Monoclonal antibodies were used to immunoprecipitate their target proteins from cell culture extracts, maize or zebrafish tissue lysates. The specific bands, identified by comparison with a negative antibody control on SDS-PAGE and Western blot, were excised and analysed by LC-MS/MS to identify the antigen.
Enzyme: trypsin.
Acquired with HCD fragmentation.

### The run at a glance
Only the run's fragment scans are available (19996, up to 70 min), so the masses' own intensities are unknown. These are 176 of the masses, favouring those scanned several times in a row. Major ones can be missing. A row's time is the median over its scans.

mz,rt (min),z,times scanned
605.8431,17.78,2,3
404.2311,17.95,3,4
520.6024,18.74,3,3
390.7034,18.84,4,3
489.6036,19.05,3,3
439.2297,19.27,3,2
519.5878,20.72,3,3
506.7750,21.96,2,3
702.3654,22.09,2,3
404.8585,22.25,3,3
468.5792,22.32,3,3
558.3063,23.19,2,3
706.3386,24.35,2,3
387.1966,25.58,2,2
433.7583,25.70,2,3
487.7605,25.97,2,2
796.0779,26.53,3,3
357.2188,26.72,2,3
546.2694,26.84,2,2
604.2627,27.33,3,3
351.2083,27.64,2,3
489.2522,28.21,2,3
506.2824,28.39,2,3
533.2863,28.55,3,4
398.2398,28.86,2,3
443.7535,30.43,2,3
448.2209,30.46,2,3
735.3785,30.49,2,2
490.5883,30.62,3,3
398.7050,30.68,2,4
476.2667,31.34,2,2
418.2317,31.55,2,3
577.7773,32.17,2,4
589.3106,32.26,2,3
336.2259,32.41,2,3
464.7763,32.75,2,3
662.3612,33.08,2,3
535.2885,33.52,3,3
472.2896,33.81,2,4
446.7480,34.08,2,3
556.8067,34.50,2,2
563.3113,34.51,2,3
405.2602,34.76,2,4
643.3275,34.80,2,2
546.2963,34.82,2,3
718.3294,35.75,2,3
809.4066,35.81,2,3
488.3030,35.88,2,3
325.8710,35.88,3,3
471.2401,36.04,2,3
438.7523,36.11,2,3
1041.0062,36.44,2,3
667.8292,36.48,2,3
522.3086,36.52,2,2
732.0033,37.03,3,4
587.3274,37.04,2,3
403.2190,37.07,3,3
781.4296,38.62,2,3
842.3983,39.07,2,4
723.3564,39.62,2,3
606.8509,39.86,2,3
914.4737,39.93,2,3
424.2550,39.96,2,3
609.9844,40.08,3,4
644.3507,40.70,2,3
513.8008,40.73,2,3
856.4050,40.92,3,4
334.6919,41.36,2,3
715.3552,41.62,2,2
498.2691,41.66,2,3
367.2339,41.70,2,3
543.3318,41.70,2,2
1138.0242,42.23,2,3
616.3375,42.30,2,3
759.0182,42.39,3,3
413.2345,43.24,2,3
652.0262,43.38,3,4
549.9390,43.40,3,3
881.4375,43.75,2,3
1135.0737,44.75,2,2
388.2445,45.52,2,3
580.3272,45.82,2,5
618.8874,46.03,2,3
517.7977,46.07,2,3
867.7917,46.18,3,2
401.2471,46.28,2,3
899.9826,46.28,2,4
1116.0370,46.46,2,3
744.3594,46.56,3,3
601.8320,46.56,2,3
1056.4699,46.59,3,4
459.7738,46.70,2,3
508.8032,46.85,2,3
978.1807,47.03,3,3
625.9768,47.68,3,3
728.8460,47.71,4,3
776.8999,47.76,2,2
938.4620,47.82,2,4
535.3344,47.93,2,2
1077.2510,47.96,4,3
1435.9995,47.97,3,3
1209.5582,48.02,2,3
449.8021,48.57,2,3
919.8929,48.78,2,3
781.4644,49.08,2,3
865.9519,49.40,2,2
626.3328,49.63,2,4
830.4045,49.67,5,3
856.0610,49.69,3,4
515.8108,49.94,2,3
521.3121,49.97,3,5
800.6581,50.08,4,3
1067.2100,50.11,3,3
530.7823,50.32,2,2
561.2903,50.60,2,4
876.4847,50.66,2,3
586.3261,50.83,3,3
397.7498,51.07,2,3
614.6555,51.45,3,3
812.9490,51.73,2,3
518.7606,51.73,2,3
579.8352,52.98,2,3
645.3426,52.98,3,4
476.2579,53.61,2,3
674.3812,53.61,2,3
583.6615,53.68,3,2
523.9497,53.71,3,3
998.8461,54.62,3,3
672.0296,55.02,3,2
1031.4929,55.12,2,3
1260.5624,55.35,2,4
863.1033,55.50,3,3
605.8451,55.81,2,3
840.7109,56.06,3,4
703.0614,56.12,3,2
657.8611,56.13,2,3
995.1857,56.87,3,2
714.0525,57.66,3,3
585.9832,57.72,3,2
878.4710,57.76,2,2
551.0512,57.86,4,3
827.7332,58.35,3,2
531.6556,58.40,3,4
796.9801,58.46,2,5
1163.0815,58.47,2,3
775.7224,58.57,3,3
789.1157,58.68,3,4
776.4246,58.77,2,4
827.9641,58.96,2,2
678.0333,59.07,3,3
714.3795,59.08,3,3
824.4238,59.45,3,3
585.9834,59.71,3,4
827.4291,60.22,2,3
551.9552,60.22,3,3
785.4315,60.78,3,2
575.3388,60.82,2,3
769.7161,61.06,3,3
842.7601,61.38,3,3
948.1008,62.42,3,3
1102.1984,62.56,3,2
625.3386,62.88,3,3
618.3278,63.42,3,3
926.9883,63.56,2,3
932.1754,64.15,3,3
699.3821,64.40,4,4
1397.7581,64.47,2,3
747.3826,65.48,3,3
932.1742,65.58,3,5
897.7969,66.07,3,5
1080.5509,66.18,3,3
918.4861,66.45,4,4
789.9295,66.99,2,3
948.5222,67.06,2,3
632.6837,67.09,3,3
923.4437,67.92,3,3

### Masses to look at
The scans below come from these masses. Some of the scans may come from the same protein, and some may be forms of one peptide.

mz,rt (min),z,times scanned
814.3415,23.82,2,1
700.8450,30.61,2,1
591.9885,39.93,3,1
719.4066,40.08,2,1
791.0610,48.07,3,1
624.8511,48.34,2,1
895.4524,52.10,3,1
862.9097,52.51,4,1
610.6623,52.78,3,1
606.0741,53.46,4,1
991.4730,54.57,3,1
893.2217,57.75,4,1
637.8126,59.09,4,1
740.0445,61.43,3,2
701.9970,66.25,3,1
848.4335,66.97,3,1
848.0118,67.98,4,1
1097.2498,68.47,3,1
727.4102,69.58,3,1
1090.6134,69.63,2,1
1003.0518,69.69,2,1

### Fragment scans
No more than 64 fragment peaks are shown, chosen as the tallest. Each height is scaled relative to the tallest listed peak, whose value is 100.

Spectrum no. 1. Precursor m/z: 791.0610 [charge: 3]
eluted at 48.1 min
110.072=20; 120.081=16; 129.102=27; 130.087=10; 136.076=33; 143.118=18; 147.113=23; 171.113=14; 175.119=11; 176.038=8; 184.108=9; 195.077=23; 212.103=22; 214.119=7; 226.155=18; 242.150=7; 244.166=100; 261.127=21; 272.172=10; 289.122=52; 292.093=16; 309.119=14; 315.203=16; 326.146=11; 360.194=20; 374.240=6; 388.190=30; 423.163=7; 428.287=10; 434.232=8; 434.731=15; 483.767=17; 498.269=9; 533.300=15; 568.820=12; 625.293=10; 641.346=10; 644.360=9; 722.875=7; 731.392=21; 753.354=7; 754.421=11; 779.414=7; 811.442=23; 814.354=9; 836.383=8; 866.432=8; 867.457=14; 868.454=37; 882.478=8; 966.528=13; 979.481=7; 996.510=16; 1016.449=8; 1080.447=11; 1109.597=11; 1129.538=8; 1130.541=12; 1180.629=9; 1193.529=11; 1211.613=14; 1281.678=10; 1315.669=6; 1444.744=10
Peptide call: NPNNM(+15.99)QVLYTALQHSSELAPK
Probability correct: 0.99
Protein: Integrator complex subunit 1 (INTS1, Q8N201, Homo sapiens)
Interpreted peaks:
mz,ion
110.072,Imm-H
129.102,y1-18
130.087,y1-17
136.076,Imm-Y
147.113,y1
184.108,a2
195.077,b2-17
212.103,b2
226.155,y2-18
242.150,int(LQ)
244.166,y2
309.119,b3-17
315.203,y3
326.146,b3
423.163,b4-17
428.287,y4
434.731,y8^2
641.346,y12^2
644.360,y6
722.875,y13^2
731.392,y7
779.414,y14^2
814.354,b7
868.454,y8
979.481,y9-17
996.510,y9
1109.597,y10
1180.629,y11
1281.678,y12
1444.744,y13

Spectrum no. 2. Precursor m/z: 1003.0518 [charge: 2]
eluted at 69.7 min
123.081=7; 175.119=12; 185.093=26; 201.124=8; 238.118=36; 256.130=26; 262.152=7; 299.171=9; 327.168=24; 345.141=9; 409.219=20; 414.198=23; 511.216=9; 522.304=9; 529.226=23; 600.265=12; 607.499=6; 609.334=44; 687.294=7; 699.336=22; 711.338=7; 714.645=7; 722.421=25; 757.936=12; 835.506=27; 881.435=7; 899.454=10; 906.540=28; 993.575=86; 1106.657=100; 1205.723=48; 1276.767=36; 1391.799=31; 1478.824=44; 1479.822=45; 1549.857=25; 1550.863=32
Peptide call: LSPSAASDAVLSALLSIFSR
Probability correct: 0.99
Protein: Integrator complex subunit 1 (INTS1, Q8N201, Homo sapiens)
Interpreted peaks:
mz,ion
175.119,y1
185.093,int(SP)
201.124,b2
238.118,int(PSA-18)
256.130,int(PSA)
262.152,y2
327.168,int(PSAA)
345.141,int(AASD)
409.219,y3
414.198,int(PSAAS)
522.304,y4
529.226,int(PSAASD)
609.334,y5
711.338,b8-18
722.421,y6
835.506,y7
881.435,b10-18
899.454,b10
906.540,y8
993.575,y9
1106.657,y10
1205.723,y11
1276.767,y12
1391.799,y13
1478.824,y14
1479.822,y14 iso1
1549.857,y15
1550.863,y15 iso1

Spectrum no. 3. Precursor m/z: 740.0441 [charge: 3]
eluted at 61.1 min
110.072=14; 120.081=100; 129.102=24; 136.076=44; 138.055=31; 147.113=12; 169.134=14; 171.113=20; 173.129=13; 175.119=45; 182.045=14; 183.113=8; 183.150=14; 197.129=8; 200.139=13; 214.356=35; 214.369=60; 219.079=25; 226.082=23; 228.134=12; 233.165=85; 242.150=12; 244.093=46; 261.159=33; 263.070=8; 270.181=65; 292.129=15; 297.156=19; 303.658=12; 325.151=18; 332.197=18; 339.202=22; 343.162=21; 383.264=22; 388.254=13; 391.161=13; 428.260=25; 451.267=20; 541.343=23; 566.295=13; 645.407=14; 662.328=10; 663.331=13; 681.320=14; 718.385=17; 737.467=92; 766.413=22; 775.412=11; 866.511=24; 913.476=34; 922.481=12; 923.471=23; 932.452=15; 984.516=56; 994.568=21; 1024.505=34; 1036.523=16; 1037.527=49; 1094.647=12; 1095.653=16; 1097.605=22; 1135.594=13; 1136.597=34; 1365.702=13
Peptide call: FLAM(+15.99)VFQDLLTNKDDYLR
Probability correct: 0.99
Protein: Integrator complex subunit 1 (INTS1, Q8N201, Homo sapiens)
Interpreted peaks:
mz,ion
120.081,Imm-F
136.076,Imm-Y
175.119,y1
233.165,a2
261.159,b2
332.197,b3
391.161,int(FQD)
451.267,y3
566.295,y4
681.320,y5
1024.505,y8
1365.702,y11

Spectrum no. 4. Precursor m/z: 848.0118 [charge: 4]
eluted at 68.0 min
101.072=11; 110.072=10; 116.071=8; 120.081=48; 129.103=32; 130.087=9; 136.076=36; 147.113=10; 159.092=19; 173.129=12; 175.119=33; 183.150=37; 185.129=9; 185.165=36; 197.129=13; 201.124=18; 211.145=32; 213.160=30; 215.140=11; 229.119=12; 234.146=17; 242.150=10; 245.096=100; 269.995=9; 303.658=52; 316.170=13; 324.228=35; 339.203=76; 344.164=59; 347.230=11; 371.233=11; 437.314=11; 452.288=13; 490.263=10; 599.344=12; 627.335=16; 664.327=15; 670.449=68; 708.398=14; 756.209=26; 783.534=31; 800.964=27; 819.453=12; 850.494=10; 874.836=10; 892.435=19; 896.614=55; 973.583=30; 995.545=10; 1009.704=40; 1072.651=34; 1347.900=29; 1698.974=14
Peptide call: LVEEGVPKEHLALLAVPM(+15.99)VPLQIILPLIISK
Probability correct: 0.90
Protein: Acetyl-coenzyme A transporter 1 (SLC33A1, O00400, Homo sapiens)
Interpreted peaks:
mz,ion
101.072,Imm-Q
110.072,Imm-H
129.103,y1-18
130.087,y1-17
147.113,y1
185.165,a2
213.160,b2
234.146,y2
324.228,int(ILP)
339.203,int(PLQ)
344.164,int(VPM(+15.99))
347.230,y3
437.314,int(IILP)
452.288,int(PLQI)
599.344,b17^3
627.335,b6
670.449,y6
708.398,b13^2
783.534,y7
896.614,y8
1009.704,y9
1347.900,y12
1698.974,b16

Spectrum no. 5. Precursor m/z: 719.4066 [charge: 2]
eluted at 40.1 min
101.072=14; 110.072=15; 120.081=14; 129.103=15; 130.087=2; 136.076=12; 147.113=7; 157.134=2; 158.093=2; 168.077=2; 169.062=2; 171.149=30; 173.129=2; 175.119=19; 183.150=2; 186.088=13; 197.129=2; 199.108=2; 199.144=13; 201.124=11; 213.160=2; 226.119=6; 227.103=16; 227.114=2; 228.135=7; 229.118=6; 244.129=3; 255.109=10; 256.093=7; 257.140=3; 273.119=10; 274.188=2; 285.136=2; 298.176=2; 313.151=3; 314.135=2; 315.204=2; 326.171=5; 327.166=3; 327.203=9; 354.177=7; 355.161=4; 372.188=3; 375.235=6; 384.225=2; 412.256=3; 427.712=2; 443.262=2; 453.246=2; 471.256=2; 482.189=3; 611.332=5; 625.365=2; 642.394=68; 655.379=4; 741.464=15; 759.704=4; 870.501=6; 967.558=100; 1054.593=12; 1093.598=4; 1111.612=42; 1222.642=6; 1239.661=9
Peptide call: VVQGSPEVPGITVR
Probability correct: 0.99
Protein: Integrator complex subunit 1 (INTS1, Q8N201, Homo sapiens)
Interpreted peaks:
mz,ion
101.072,Imm-Q
158.093,y1-17
171.149,a2
173.129,int(TV-28)
175.119,y1
186.088,int(QG)
197.129,int(VP)
199.108,int(PE-28)
199.144,b2
201.124,int(TV)
227.103,int(PE)
228.135,int(VQ)
229.118,int(EV)
255.109,int(QGS-18)
273.119,int(QGS)
274.188,y2
314.135,int(SPE)
326.171,int(PEV)
327.203,b3
372.188,int(VQGS)
375.235,y3
384.225,b4
443.262,a5
453.246,b5-18
471.256,b5
611.332,y12-18^2
625.365,y6-17
642.394,y6
741.464,y7
870.501,y8
967.558,y9
1054.593,y10
1093.598,y11-18
1111.612,y11
1222.642,y12-17
1239.661,y12

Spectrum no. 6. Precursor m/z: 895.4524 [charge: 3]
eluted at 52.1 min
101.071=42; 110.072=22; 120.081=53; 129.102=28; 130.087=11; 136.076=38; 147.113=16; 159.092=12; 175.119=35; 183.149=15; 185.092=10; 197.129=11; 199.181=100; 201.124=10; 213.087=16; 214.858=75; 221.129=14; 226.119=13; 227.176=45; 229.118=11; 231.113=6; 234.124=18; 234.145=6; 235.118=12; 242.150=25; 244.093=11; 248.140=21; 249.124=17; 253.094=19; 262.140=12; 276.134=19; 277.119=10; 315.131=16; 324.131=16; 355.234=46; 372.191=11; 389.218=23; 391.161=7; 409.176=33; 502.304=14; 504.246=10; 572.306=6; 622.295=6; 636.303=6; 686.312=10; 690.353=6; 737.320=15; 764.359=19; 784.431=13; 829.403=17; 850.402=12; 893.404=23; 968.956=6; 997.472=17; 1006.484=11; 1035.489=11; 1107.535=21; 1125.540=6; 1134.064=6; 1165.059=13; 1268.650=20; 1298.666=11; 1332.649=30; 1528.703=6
Peptide call: LLQFLDQAVAHDPQTLEQNIM(+15.99)DK as its M+1 isotope
Probability correct: 0.99
Protein: Integrator complex subunit 1 (INTS1, Q8N201, Homo sapiens)
Interpreted peaks:
mz,ion
101.071,Imm-Q
110.072,Imm-H
120.081,Imm-F
129.102,y1-18
130.087,y1-17
147.113,y1
185.092,int(DP-28)
199.181,a2
201.124,int(LD-28)
213.087,int(DP)
226.119,int(PQ)
227.176,b2
229.118,int(LD)
242.150,int(LQ)
244.093,int(DQ)
248.140,int(QF-28)
253.094,int(HD)
262.140,y2
276.134,int(QF)
315.131,int(DQA)
324.131,int(AHD)
355.234,b3
389.218,int(LQF)
391.161,y3-18
409.176,y3
502.304,b4
504.246,y4-18
572.306,y5-64
636.303,y5
764.359,y6
829.403,y7-64
893.404,y7
968.956,y17-17^2
1006.484,y8
1107.535,y9
1165.059,y20^2
1268.650,y11-64
1332.649,y11

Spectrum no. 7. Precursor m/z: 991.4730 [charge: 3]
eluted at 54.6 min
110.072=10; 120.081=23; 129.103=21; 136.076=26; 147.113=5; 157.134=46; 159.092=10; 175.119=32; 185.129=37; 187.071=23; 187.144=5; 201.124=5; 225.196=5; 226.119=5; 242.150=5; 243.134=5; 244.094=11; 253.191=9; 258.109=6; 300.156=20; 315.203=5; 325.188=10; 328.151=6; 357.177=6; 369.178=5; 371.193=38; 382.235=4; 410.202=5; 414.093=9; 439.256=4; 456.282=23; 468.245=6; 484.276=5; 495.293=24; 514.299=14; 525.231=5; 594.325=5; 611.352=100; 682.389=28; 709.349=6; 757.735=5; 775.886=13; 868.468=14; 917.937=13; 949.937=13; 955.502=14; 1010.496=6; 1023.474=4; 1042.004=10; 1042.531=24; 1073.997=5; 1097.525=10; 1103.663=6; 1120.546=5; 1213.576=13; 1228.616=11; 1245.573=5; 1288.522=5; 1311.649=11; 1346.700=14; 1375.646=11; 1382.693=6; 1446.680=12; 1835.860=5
Peptide call: ALEGLGEGVTFPAM(+15.99)HAM(+15.99)WSSWAPPLER
Probability correct: 0.98
Protein: Sialin (SLC17A5, Q9NRA2, Homo sapiens)
Interpreted peaks:
mz,ion
110.072,Imm-H
120.081,Imm-F
157.134,a2
159.092,Imm-W
175.119,y1
185.129,b2
187.071,int(EG)
201.124,int(VT)
243.134,int(LE)
244.094,int(GEG)
300.156,int(LEG)
357.177,int(EGLG)
371.193,b4
456.282,a5
484.276,b5
514.299,y4
594.325,y5-17
611.352,y5
682.389,y6
709.349,b8-18
868.468,y7
917.937,y16-64^2
949.937,y16^2
955.502,y8
1023.474,y17^2
1042.004,y18-64^2
1042.531,y9
1073.997,y18^2
1228.616,y10
1311.649,y11-64
1375.646,y11
1382.693,y12-64
1446.680,y12

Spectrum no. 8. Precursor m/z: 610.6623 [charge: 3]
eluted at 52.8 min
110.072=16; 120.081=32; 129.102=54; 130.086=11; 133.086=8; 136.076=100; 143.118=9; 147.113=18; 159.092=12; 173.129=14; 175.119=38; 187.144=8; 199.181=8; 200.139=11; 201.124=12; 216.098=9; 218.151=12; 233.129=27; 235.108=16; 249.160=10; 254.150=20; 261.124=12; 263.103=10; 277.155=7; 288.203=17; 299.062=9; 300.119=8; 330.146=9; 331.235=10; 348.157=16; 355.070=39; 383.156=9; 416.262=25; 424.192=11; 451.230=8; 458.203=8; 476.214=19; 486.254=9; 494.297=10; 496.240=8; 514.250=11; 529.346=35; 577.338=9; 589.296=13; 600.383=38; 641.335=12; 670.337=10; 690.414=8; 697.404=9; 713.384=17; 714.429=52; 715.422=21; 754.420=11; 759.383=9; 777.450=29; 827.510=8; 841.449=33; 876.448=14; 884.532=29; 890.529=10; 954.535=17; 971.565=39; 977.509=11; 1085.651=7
Peptide call: AKPDSTLYLSLM(+15.99)YLAK
Probability correct: 0.99
Protein: Integrator complex subunit 1 (INTS1, Q8N201, Homo sapiens)
Interpreted peaks:
mz,ion
129.102,y1-18
130.086,y1-17
136.076,Imm-Y
147.113,y1
200.139,b2
201.124,y2-17
218.151,y2
300.119,int(PDS)
331.235,y3
348.157,int(SLM(+15.99))
424.192,int(LM(+15.99)Y)
494.297,y4
514.250,int(PDSTL)
577.338,y5-64
641.335,y5
713.384,b7
754.420,y6
777.450,y7-64
841.449,y7
876.448,b8
954.535,y8

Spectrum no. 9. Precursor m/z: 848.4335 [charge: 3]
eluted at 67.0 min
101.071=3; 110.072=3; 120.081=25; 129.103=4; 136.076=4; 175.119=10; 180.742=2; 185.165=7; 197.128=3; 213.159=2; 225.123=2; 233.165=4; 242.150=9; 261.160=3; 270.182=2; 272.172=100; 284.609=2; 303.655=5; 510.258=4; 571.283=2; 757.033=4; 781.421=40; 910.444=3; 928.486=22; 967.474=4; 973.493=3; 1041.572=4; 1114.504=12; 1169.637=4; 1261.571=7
Peptide call: VLGPEDDLAGM(+15.99)FLQIFPLSPDPR
Probability correct: 0.99
Protein: Integrator complex subunit 1 (INTS1, Q8N201, Homo sapiens)
Interpreted peaks:
mz,ion
101.071,Imm-Q
120.081,Imm-F
175.119,y1
185.165,a2
213.159,b2
233.165,int(FL-28)
242.150,int(LQ)
261.160,int(FL)
270.182,b3
272.172,y2
510.258,int(PLSPD)
571.283,y5
781.421,y7
910.444,b9
928.486,y8
967.474,b10
1041.572,y9
1114.504,b11
1169.637,y10
1261.571,b12

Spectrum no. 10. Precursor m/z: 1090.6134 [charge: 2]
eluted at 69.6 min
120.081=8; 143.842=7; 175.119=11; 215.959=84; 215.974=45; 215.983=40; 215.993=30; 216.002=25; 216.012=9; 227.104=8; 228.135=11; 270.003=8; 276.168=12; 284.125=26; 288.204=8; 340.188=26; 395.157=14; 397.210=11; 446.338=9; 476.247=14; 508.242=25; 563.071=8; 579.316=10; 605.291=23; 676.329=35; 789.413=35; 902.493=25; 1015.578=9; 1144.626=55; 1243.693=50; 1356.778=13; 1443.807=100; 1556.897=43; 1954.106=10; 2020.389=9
Peptide call: VQGPELISLVELILAEAETR
Probability correct: 0.99
Protein: Integrator complex subunit 1 (INTS1, Q8N201, Homo sapiens)
Interpreted peaks:
mz,ion
175.119,y1
227.104,int(PE)
228.135,b2
276.168,y2
284.125,int(GPE)
340.188,int(PEL)
397.210,int(GPEL)
476.247,y4
605.291,y5
676.329,y6
789.413,y7
902.493,y8
1015.578,y9
1144.626,y10
1243.693,y11
1356.778,y12
1443.807,y13
1556.897,y14

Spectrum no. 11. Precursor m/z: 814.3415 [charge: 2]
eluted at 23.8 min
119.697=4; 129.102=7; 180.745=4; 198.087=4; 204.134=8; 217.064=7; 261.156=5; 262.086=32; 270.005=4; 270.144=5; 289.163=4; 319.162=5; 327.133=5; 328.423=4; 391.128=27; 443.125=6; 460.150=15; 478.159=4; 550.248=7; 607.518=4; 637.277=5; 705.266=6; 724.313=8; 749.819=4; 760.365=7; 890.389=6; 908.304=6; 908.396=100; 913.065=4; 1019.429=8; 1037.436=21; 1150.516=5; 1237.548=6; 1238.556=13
Peptide call: M(+15.99)NESLEPSSSSGSN(+0.98)GK
Probability correct: 0.98
Protein: Ras-related protein Rab-3D (RAB3D, O95716, Homo sapiens)
Interpreted peaks:
mz,ion
129.102,y1-18
198.087,b2-64
204.134,y2
262.086,b2
319.162,y3
327.133,b3-64
391.128,b3
460.150,b4-18
478.159,b4
550.248,y6
637.277,y7
724.313,y8
890.389,y10-18
908.396,y10
1019.429,y11-18
1037.436,y11
1150.516,y12
1237.548,y13

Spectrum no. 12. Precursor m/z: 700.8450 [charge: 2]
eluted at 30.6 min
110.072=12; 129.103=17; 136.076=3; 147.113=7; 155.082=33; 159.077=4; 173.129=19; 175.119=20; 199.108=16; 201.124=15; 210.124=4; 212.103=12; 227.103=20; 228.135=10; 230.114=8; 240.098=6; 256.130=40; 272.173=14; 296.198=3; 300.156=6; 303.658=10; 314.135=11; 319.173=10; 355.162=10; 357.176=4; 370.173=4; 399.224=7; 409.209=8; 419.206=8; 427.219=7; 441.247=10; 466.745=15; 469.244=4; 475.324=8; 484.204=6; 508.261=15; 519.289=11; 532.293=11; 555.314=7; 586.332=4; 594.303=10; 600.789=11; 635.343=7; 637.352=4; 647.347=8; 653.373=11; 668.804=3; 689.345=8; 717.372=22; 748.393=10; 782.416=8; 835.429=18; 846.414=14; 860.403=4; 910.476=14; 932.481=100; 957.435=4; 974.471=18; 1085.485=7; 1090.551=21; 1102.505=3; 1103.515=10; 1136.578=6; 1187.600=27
Peptide call: LSPEQEGQLM(+15.99)PR
Probability correct: 0.99
Protein: Integrator complex subunit 1 (INTS1, Q8N201, Homo sapiens)
Interpreted peaks:
mz,ion
173.129,a2
175.119,y1
201.124,b2
272.173,y2
314.135,int(SPE)
355.162,int(PEQ)
399.224,a4
409.209,b4-18
419.206,y3
427.219,b4
484.204,int(PEQE)
532.293,y4
600.789,y10^2
653.373,y6-64
717.372,y6
782.416,y7-64
846.414,y7
910.476,y8-64
974.471,y8
1103.515,y9
1136.578,y10-64
Looks chimeric with: GGVPGTPSTQSLGSR (2+), giving y3 319.173, b6 469.244, y5 519.289, y6 647.347, y7 748.393, y8 835.429, y9 932.481, y11 1090.551, y12 1187.600

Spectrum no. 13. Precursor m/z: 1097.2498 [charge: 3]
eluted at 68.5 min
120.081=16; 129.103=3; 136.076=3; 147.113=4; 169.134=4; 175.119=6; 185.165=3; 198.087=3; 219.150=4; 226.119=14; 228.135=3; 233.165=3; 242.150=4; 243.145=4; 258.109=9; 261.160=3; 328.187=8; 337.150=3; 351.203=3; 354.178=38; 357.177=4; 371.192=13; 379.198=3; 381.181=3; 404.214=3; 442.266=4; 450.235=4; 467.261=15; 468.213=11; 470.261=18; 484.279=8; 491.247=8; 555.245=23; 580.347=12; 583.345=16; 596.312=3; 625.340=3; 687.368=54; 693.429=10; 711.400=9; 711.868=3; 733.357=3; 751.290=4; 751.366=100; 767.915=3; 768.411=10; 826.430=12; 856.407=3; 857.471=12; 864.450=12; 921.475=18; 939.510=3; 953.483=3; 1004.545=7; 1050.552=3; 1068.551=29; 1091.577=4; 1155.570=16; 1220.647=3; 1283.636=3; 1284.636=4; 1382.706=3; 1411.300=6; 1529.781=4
Peptide call: LVDAALQDLEPQQLLLFVQSFGIPVSSM(+15.99)SK
Probability correct: 0.99
Protein: Integrator complex subunit 1 (INTS1, Q8N201, Homo sapiens)
Interpreted peaks:
mz,ion
120.081,Imm-F
129.103,y1-18
147.113,y1
185.165,a2
226.119,int(PQ)
228.135,int(VQ)
233.165,int(LF-28)
242.150,int(LQ)
258.109,int(DAA)
261.160,int(LF)
328.187,b3
354.178,int(PQQ)
357.177,int(LQD)
371.192,int(DAAL)
381.181,y3
404.214,y4-64
442.266,a5
467.261,int(PQQL)
468.213,y4
470.261,b5
491.247,y5-64
555.245,y5
580.347,int(PQQLL)
583.345,b6
687.368,y7-64
693.429,int(PQQLLL)
711.400,b7
733.357,y7-18
751.366,y7
826.430,b8
857.471,y9-64
864.450,y8
921.475,y9
939.510,b9
1004.545,y10-64
1050.552,b10-18
1068.551,b10
1091.577,prec-17^3
1155.570,y11
1283.636,y12
1284.636,y12 iso1
1382.706,y13
1529.781,y14

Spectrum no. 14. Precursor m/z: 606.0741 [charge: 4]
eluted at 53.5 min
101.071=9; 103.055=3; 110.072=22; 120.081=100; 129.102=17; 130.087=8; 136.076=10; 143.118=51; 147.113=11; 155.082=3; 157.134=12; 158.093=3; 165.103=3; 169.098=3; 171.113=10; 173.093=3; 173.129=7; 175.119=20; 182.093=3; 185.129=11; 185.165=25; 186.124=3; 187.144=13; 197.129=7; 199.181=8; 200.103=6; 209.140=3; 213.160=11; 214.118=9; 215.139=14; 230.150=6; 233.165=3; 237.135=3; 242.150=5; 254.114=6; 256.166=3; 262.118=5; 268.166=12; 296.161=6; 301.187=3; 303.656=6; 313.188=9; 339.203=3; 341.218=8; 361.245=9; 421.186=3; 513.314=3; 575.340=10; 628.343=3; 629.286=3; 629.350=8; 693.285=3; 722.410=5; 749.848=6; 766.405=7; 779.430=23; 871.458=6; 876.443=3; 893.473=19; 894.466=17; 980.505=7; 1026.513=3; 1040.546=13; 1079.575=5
Peptide call: VLQALATLLSSPHGGALVM(+15.99)SM(+15.99)HR
Probability correct: 0.60
Lower-ranked matches: another sequence or form - 0.40
Protein: Integrator complex subunit 1 (INTS1, Q8N201, Homo sapiens), if the peptide is right
Interpreted peaks:
mz,ion
101.071,Imm-Q
110.072,Imm-H
158.093,y1-17
175.119,y1
185.165,a2
213.160,b2
341.218,b3
629.286,y5-64
693.285,y5
749.848,y14^2
1026.513,y10-64

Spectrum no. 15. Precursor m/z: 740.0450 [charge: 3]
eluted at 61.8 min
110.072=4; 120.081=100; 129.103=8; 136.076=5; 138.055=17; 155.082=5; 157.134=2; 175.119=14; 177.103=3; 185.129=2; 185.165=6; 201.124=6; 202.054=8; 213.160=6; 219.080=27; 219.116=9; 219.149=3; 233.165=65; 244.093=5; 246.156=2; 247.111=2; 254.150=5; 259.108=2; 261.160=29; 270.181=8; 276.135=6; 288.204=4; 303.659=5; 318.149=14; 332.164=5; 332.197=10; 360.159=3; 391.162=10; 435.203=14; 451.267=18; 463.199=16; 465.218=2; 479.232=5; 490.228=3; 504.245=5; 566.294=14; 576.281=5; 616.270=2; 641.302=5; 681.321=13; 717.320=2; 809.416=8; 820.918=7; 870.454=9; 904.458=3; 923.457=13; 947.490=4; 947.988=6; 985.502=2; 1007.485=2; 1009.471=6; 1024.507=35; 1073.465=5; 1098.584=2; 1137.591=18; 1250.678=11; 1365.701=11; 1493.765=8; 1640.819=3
Same precursor as scan 3. The peaks in common include scan 3's b2, b3, y1, y3, y4, y5, y8 and y11.
Peptide call: FLAM(+15.99)VFQDLLTNKDDYLR
Probability correct: 0.99
Protein: Integrator complex subunit 1 (INTS1, Q8N201, Homo sapiens)
Interpreted peaks:
mz,ion
120.081,Imm-F
136.076,Imm-Y
157.134,int(LA-28)
175.119,y1
185.129,int(LA)
219.080,int(AM(+15.99))
219.116,int(M(+15.99)V-28)
233.165,a2
244.093,int(QD)
247.111,int(M(+15.99)V)
261.160,b2
276.135,int(FQ)
288.204,y2
318.149,int(AM(+15.99)V)
332.164,int(LAM(+15.99))
332.197,b3
391.162,int(FQD)
451.267,y3
465.218,int(AM(+15.99)VF)
479.232,b4
490.228,int(VFQD)
504.245,y8-17^2
566.294,y4
681.321,y5
809.416,y6
820.918,y13^2
870.454,y14^2
904.458,b8-64
923.457,y7
1007.485,y8-17
1024.507,y8
1137.591,y9
1250.678,y10
1365.701,y11
1493.765,y12
1640.819,y13

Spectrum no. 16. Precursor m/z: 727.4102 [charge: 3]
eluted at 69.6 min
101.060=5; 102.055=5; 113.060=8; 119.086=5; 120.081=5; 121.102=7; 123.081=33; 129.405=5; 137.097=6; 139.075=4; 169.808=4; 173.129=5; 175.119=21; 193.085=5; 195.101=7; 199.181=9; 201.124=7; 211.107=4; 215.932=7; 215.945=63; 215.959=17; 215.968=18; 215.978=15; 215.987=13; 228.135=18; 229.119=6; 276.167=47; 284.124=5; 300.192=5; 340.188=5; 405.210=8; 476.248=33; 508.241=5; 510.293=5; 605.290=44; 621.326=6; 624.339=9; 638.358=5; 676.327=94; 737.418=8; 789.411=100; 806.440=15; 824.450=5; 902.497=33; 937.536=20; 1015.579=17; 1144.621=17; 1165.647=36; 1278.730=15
The same neutral mass as scan 10, in a different charge state and at about the same time. The peaks in common include that scan's y2, y4, y5, y6, y7, y8, y9 and y10.
Peptide call: VQGPELISLVELILAEAETR
Probability correct: 0.99
Protein: Integrator complex subunit 1 (INTS1, Q8N201, Homo sapiens)
Interpreted peaks:
mz,ion
102.055,Imm-E
173.129,int(IS-28)
175.119,y1
201.124,int(IS)
211.107,b2-17
228.135,b2
229.119,int(VE)
276.167,y2
284.124,int(GPE)
300.192,int(SLV)
340.188,int(PEL)
405.210,y3
476.248,y4
605.290,y5
624.339,b6
676.327,y6
737.418,b7
789.411,y7
806.440,b8-18
824.450,b8
902.497,y8
937.536,b9
1015.579,y9
1144.621,y10
1165.647,b11
1278.730,b12

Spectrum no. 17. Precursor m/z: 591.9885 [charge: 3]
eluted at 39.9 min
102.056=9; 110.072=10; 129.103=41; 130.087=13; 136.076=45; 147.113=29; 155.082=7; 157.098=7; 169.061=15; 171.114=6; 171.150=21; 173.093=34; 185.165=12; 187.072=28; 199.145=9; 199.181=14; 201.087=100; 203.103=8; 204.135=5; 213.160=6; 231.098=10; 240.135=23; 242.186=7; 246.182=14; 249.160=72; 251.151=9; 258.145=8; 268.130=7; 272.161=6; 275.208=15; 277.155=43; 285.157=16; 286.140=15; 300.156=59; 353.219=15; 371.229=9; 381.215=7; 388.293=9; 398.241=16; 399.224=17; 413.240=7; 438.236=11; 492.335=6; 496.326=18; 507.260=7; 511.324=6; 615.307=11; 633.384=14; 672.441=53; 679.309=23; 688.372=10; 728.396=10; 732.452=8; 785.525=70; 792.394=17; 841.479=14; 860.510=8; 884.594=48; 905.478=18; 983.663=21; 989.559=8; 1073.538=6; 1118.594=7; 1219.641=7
Peptide call: EGVIGVTEEQVHHIVK
Probability correct: 0.99
Protein: SUN domain-containing protein 2 (SUN2, Q9UH99, Homo sapiens)
Interpreted peaks:
mz,ion
102.056,a1
110.072,Imm-H
129.103,y1-18
130.087,y1-17
147.113,y1
169.061,b2-18
187.072,b2
246.182,y2
258.145,a3
268.130,b3-18
286.140,b3
371.229,a4
381.215,b4-18
399.224,b4
438.236,b5-18
496.326,y4
633.384,y5
688.372,y12^2
732.452,y6
860.510,y7
989.559,y8
1118.594,y9
1219.641,y10
Looks chimeric with: YIIIGDM(+15.99)GVGK (2+), giving y2 204.135, b2 277.155, y5 507.260, y7 679.309, y8 792.394, y9 905.478

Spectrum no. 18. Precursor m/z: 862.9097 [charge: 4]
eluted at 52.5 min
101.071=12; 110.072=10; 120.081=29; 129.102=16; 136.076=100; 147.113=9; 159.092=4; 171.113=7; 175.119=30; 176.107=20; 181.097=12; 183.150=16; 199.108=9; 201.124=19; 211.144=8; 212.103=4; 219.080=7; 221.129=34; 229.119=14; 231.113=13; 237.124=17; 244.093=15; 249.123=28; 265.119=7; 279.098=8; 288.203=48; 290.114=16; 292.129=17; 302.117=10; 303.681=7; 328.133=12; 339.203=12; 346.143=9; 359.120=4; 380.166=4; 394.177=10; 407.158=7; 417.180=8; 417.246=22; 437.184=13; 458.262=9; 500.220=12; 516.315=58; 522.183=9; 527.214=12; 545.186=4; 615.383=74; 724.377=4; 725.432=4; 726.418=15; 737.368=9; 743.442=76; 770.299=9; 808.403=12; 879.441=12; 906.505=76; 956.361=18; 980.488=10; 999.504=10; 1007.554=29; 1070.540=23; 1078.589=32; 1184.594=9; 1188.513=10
Peptide call: FTYDQDGEPIQTFHFQAPTM(+15.99)ATYQVVELR
Probability correct: 0.90
Protein: SUN domain-containing protein 2 (SUN2, Q9UH99, Homo sapiens)
Interpreted peaks:
mz,ion
101.071,Imm-Q
110.072,Imm-H
120.081,Imm-F
136.076,Imm-Y
171.113,int(PT-28)
175.119,y1
181.097,int(PT-18)
183.150,int(PI-28)
199.108,int(PT)
201.124,int(VE-28)
211.144,int(PI)
219.080,int(M(+15.99)A)
221.129,a2
229.119,int(VE)
231.113,b2-18
237.124,int(TY-28)
244.093,int(DQ)
249.123,b2
265.119,int(TY)
279.098,int(YD)
288.203,y2
292.129,int(YQ)
328.133,int(PTM(+15.99)-18)
339.203,int(PIQ)
346.143,int(PTM(+15.99))
359.120,int(DQD)
394.177,b3-18
407.158,int(YDQ)
417.180,int(APTM(+15.99))
417.246,y3
516.315,y4
522.183,int(YDQD)
527.214,b4
615.383,y5
724.377,int(PIQTFH)
725.432,y6-18
726.418,y6-17
743.442,y6
770.299,b6
906.505,y7
956.361,b8
1007.554,y8
1078.589,y9

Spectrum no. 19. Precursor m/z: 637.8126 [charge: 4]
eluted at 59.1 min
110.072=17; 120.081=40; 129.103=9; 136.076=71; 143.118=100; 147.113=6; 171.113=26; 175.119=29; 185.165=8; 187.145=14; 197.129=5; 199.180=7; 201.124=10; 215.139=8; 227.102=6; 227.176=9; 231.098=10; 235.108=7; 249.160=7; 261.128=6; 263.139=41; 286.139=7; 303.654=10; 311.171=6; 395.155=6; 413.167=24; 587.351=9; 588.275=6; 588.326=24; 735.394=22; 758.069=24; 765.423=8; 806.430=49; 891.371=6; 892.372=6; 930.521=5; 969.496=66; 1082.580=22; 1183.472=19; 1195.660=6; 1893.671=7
Peptide call: AVDLM(+15.99)THNYYELLYAFHIYR
Probability correct: 0.90
Protein: Nuclear pore complex protein Nup160 (NUP160, Q12769, Homo sapiens)
Interpreted peaks:
mz,ion
110.072,Imm-H
120.081,Imm-F
136.076,Imm-Y
143.118,a2
171.113,b2
175.119,y1
199.180,int(LL-28)
227.176,int(LL)
235.108,int(YA)
261.128,int(LM(+15.99))
286.139,b3
588.326,y4
735.394,y5
806.430,y6
969.496,y7
1082.580,y8
1195.660,y9

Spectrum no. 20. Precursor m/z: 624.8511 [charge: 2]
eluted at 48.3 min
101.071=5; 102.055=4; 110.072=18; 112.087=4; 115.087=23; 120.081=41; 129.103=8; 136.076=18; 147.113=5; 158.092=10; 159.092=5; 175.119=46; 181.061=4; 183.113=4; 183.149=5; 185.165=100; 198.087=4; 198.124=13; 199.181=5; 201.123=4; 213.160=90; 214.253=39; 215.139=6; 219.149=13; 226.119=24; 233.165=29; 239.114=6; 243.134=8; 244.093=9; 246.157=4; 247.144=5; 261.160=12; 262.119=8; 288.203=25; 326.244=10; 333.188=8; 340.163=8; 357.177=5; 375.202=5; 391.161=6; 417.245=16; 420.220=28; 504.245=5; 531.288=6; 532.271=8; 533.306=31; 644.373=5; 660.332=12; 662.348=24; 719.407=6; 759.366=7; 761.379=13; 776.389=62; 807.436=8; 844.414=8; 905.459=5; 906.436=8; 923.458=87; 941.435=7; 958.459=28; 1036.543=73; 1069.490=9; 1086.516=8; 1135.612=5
Peptide call: LVIFNELSSAR
Probability correct: 0.99
Protein: Integrator complex subunit 1 (INTS1, Q8N201, Homo sapiens)
Interpreted peaks:
mz,ion
102.055,Imm-E
112.087,Imm-R-17
120.081,Imm-F
158.092,y1-17
175.119,y1
183.113,int(LS-18)
185.165,a2
201.123,int(LS)
213.160,b2
215.139,int(EL-28)
233.165,int(IF-28)
243.134,int(EL)
244.093,int(NE)
246.157,y2
261.160,int(IF)
262.119,int(FN)
326.244,b3
333.188,y3
357.177,int(NEL)
375.202,int(IFN)
391.161,int(FNE)
420.220,y4
504.245,int(IFNE)
533.306,y5
662.348,y6
759.366,y7-17
776.389,y7
906.436,y8-17
923.458,y8
1036.543,y9
1135.612,y10

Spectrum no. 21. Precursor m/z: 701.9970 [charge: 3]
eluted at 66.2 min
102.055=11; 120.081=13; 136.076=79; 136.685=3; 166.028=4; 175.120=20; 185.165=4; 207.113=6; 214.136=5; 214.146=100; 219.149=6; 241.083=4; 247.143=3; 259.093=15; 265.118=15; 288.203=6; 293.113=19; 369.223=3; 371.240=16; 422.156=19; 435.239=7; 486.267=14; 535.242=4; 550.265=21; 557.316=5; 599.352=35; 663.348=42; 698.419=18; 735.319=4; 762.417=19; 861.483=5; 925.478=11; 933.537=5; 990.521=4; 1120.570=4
Peptide call: YEELAESVEEYVLDM(+15.99)LR
Probability correct: 0.99
Protein: Integrator complex subunit 1 (INTS1, Q8N201, Homo sapiens)
Interpreted peaks:
mz,ion
102.055,Imm-E
136.076,Imm-Y
175.120,y1
241.083,int(EE-18)
259.093,int(EE)
265.118,a2
288.203,y2
293.113,b2
371.240,y3-64
422.156,b3
435.239,y3
486.267,y4-64
535.242,b4
550.265,y4
599.352,y5-64
663.348,y5
698.419,y6-64
735.319,b6
762.417,y6
861.483,y7-64
925.478,y7
990.521,y8-64

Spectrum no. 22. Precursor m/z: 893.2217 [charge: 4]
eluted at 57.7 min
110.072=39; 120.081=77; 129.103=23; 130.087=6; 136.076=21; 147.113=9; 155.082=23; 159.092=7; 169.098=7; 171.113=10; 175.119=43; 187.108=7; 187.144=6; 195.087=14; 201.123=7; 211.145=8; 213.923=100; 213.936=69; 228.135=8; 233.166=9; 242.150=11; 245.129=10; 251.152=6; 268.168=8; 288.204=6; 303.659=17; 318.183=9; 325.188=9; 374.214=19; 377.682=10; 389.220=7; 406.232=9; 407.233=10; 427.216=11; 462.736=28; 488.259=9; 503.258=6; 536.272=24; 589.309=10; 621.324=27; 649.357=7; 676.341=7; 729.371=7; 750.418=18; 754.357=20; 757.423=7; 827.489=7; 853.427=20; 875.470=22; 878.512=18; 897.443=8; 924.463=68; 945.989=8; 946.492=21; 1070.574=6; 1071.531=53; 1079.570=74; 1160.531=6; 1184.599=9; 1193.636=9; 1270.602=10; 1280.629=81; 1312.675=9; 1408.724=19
Peptide call: HIVEQM(+15.99)VAFIGAVPGIGPSLQKPFQEYLEAQR as its M+1 isotope
Probability correct: 0.99
Protein: Vacuole membrane protein 1 (VMP1, Q96GC9, Homo sapiens)
Interpreted peaks:
mz,ion
110.072,Imm-H
120.081,Imm-F
136.076,Imm-Y
155.082,int(PG)
171.113,int(VA)
175.119,y1
201.123,int(SL)
228.135,int(GAV)
242.150,int(LQ)
245.129,int(PF)
251.152,b2
268.168,int(AVP)
318.183,int(VAF)
325.188,int(GAVP)
374.214,y3
377.682,b6^2
389.220,int(AFIG)
427.216,b7^2
462.736,b8^2
503.258,y4
536.272,b9^2
589.309,b5-18
621.324,b11^2
754.357,b6
853.427,b7
924.463,b8
945.989,y16^2
946.492,y16^2 iso1
1070.574,y19-18^2
1071.531,b9
1079.570,y19^2
1280.629,y10
1312.675,b12
1408.724,y11

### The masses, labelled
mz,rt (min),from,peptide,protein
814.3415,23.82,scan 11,M(+15.99)NESLEPSSSSGSN(+0.98)GK,RAB3D
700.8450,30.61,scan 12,LSPEQEGQLM(+15.99)PR,INTS1
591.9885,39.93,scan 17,EGVIGVTEEQVHHIVK,SUN2
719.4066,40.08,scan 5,VVQGSPEVPGITVR,INTS1
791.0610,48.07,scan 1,NPNNM(+15.99)QVLYTALQHSSELAPK,INTS1
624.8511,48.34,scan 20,LVIFNELSSAR,INTS1
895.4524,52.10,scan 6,LLQFLDQAVAHDPQTLEQNIM(+15.99)DK as its M+1 isotope,INTS1
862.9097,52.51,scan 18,FTYDQDGEPIQTFHFQAPTM(+15.99)ATYQVVELR,SUN2
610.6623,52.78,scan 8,AKPDSTLYLSLM(+15.99)YLAK,INTS1
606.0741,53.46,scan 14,VLQALATLLSSPHGGALVM(+15.99)SM(+15.99)HR (uncertain),"INTS1, if the peptide is right"
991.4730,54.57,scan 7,ALEGLGEGVTFPAM(+15.99)HAM(+15.99)WSSWAPPLER,SLC17A5
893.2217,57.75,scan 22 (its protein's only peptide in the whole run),HIVEQM(+15.99)VAFIGAVPGIGPSLQKPFQEYLEAQR as its M+1 isotope,VMP1 (rests on one peptide)
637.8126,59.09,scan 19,AVDLM(+15.99)THNYYELLYAFHIYR,NUP160
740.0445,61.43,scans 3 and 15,FLAM(+15.99)VFQDLLTNKDDYLR,INTS1
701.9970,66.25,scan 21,YEELAESVEEYVLDM(+15.99)LR,INTS1
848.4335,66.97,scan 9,VLGPEDDLAGM(+15.99)FLQIFPLSPDPR,INTS1
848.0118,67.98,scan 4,LVEEGVPKEHLALLAVPM(+15.99)VPLQIILPLIISK,SLC33A1
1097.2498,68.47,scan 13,LVDAALQDLEPQQLLLFVQSFGIPVSSM(+15.99)SK,INTS1
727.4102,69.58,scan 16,VQGPELISLVELILAEAETR,INTS1
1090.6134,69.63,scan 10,VQGPELISLVELILAEAETR,INTS1
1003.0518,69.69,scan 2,LSPSAASDAVLSALLSIFSR,INTS1

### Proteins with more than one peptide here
- Scans 1, 2, 3, 5, 6, 8, 9, 10, 12, 13, 15, 16, 20 and 21: 12 peptides of Integrator complex subunit 1 (INTS1, Q8N201, Homo sapiens). These scans cover residues 154-169, 306-334, 444-493, 1107-1126, 1231-1283, 1345-1367, 1391-1404 and 1727-1746 of its 2190 residues. Scan 14 may belong here too.
- Scans 17 and 18: 2 peptides of SUN domain-containing protein 2 (SUN2, Q9UH99, Homo sapiens). These scans cover residues 518-533 and 665-693 of its 717 residues.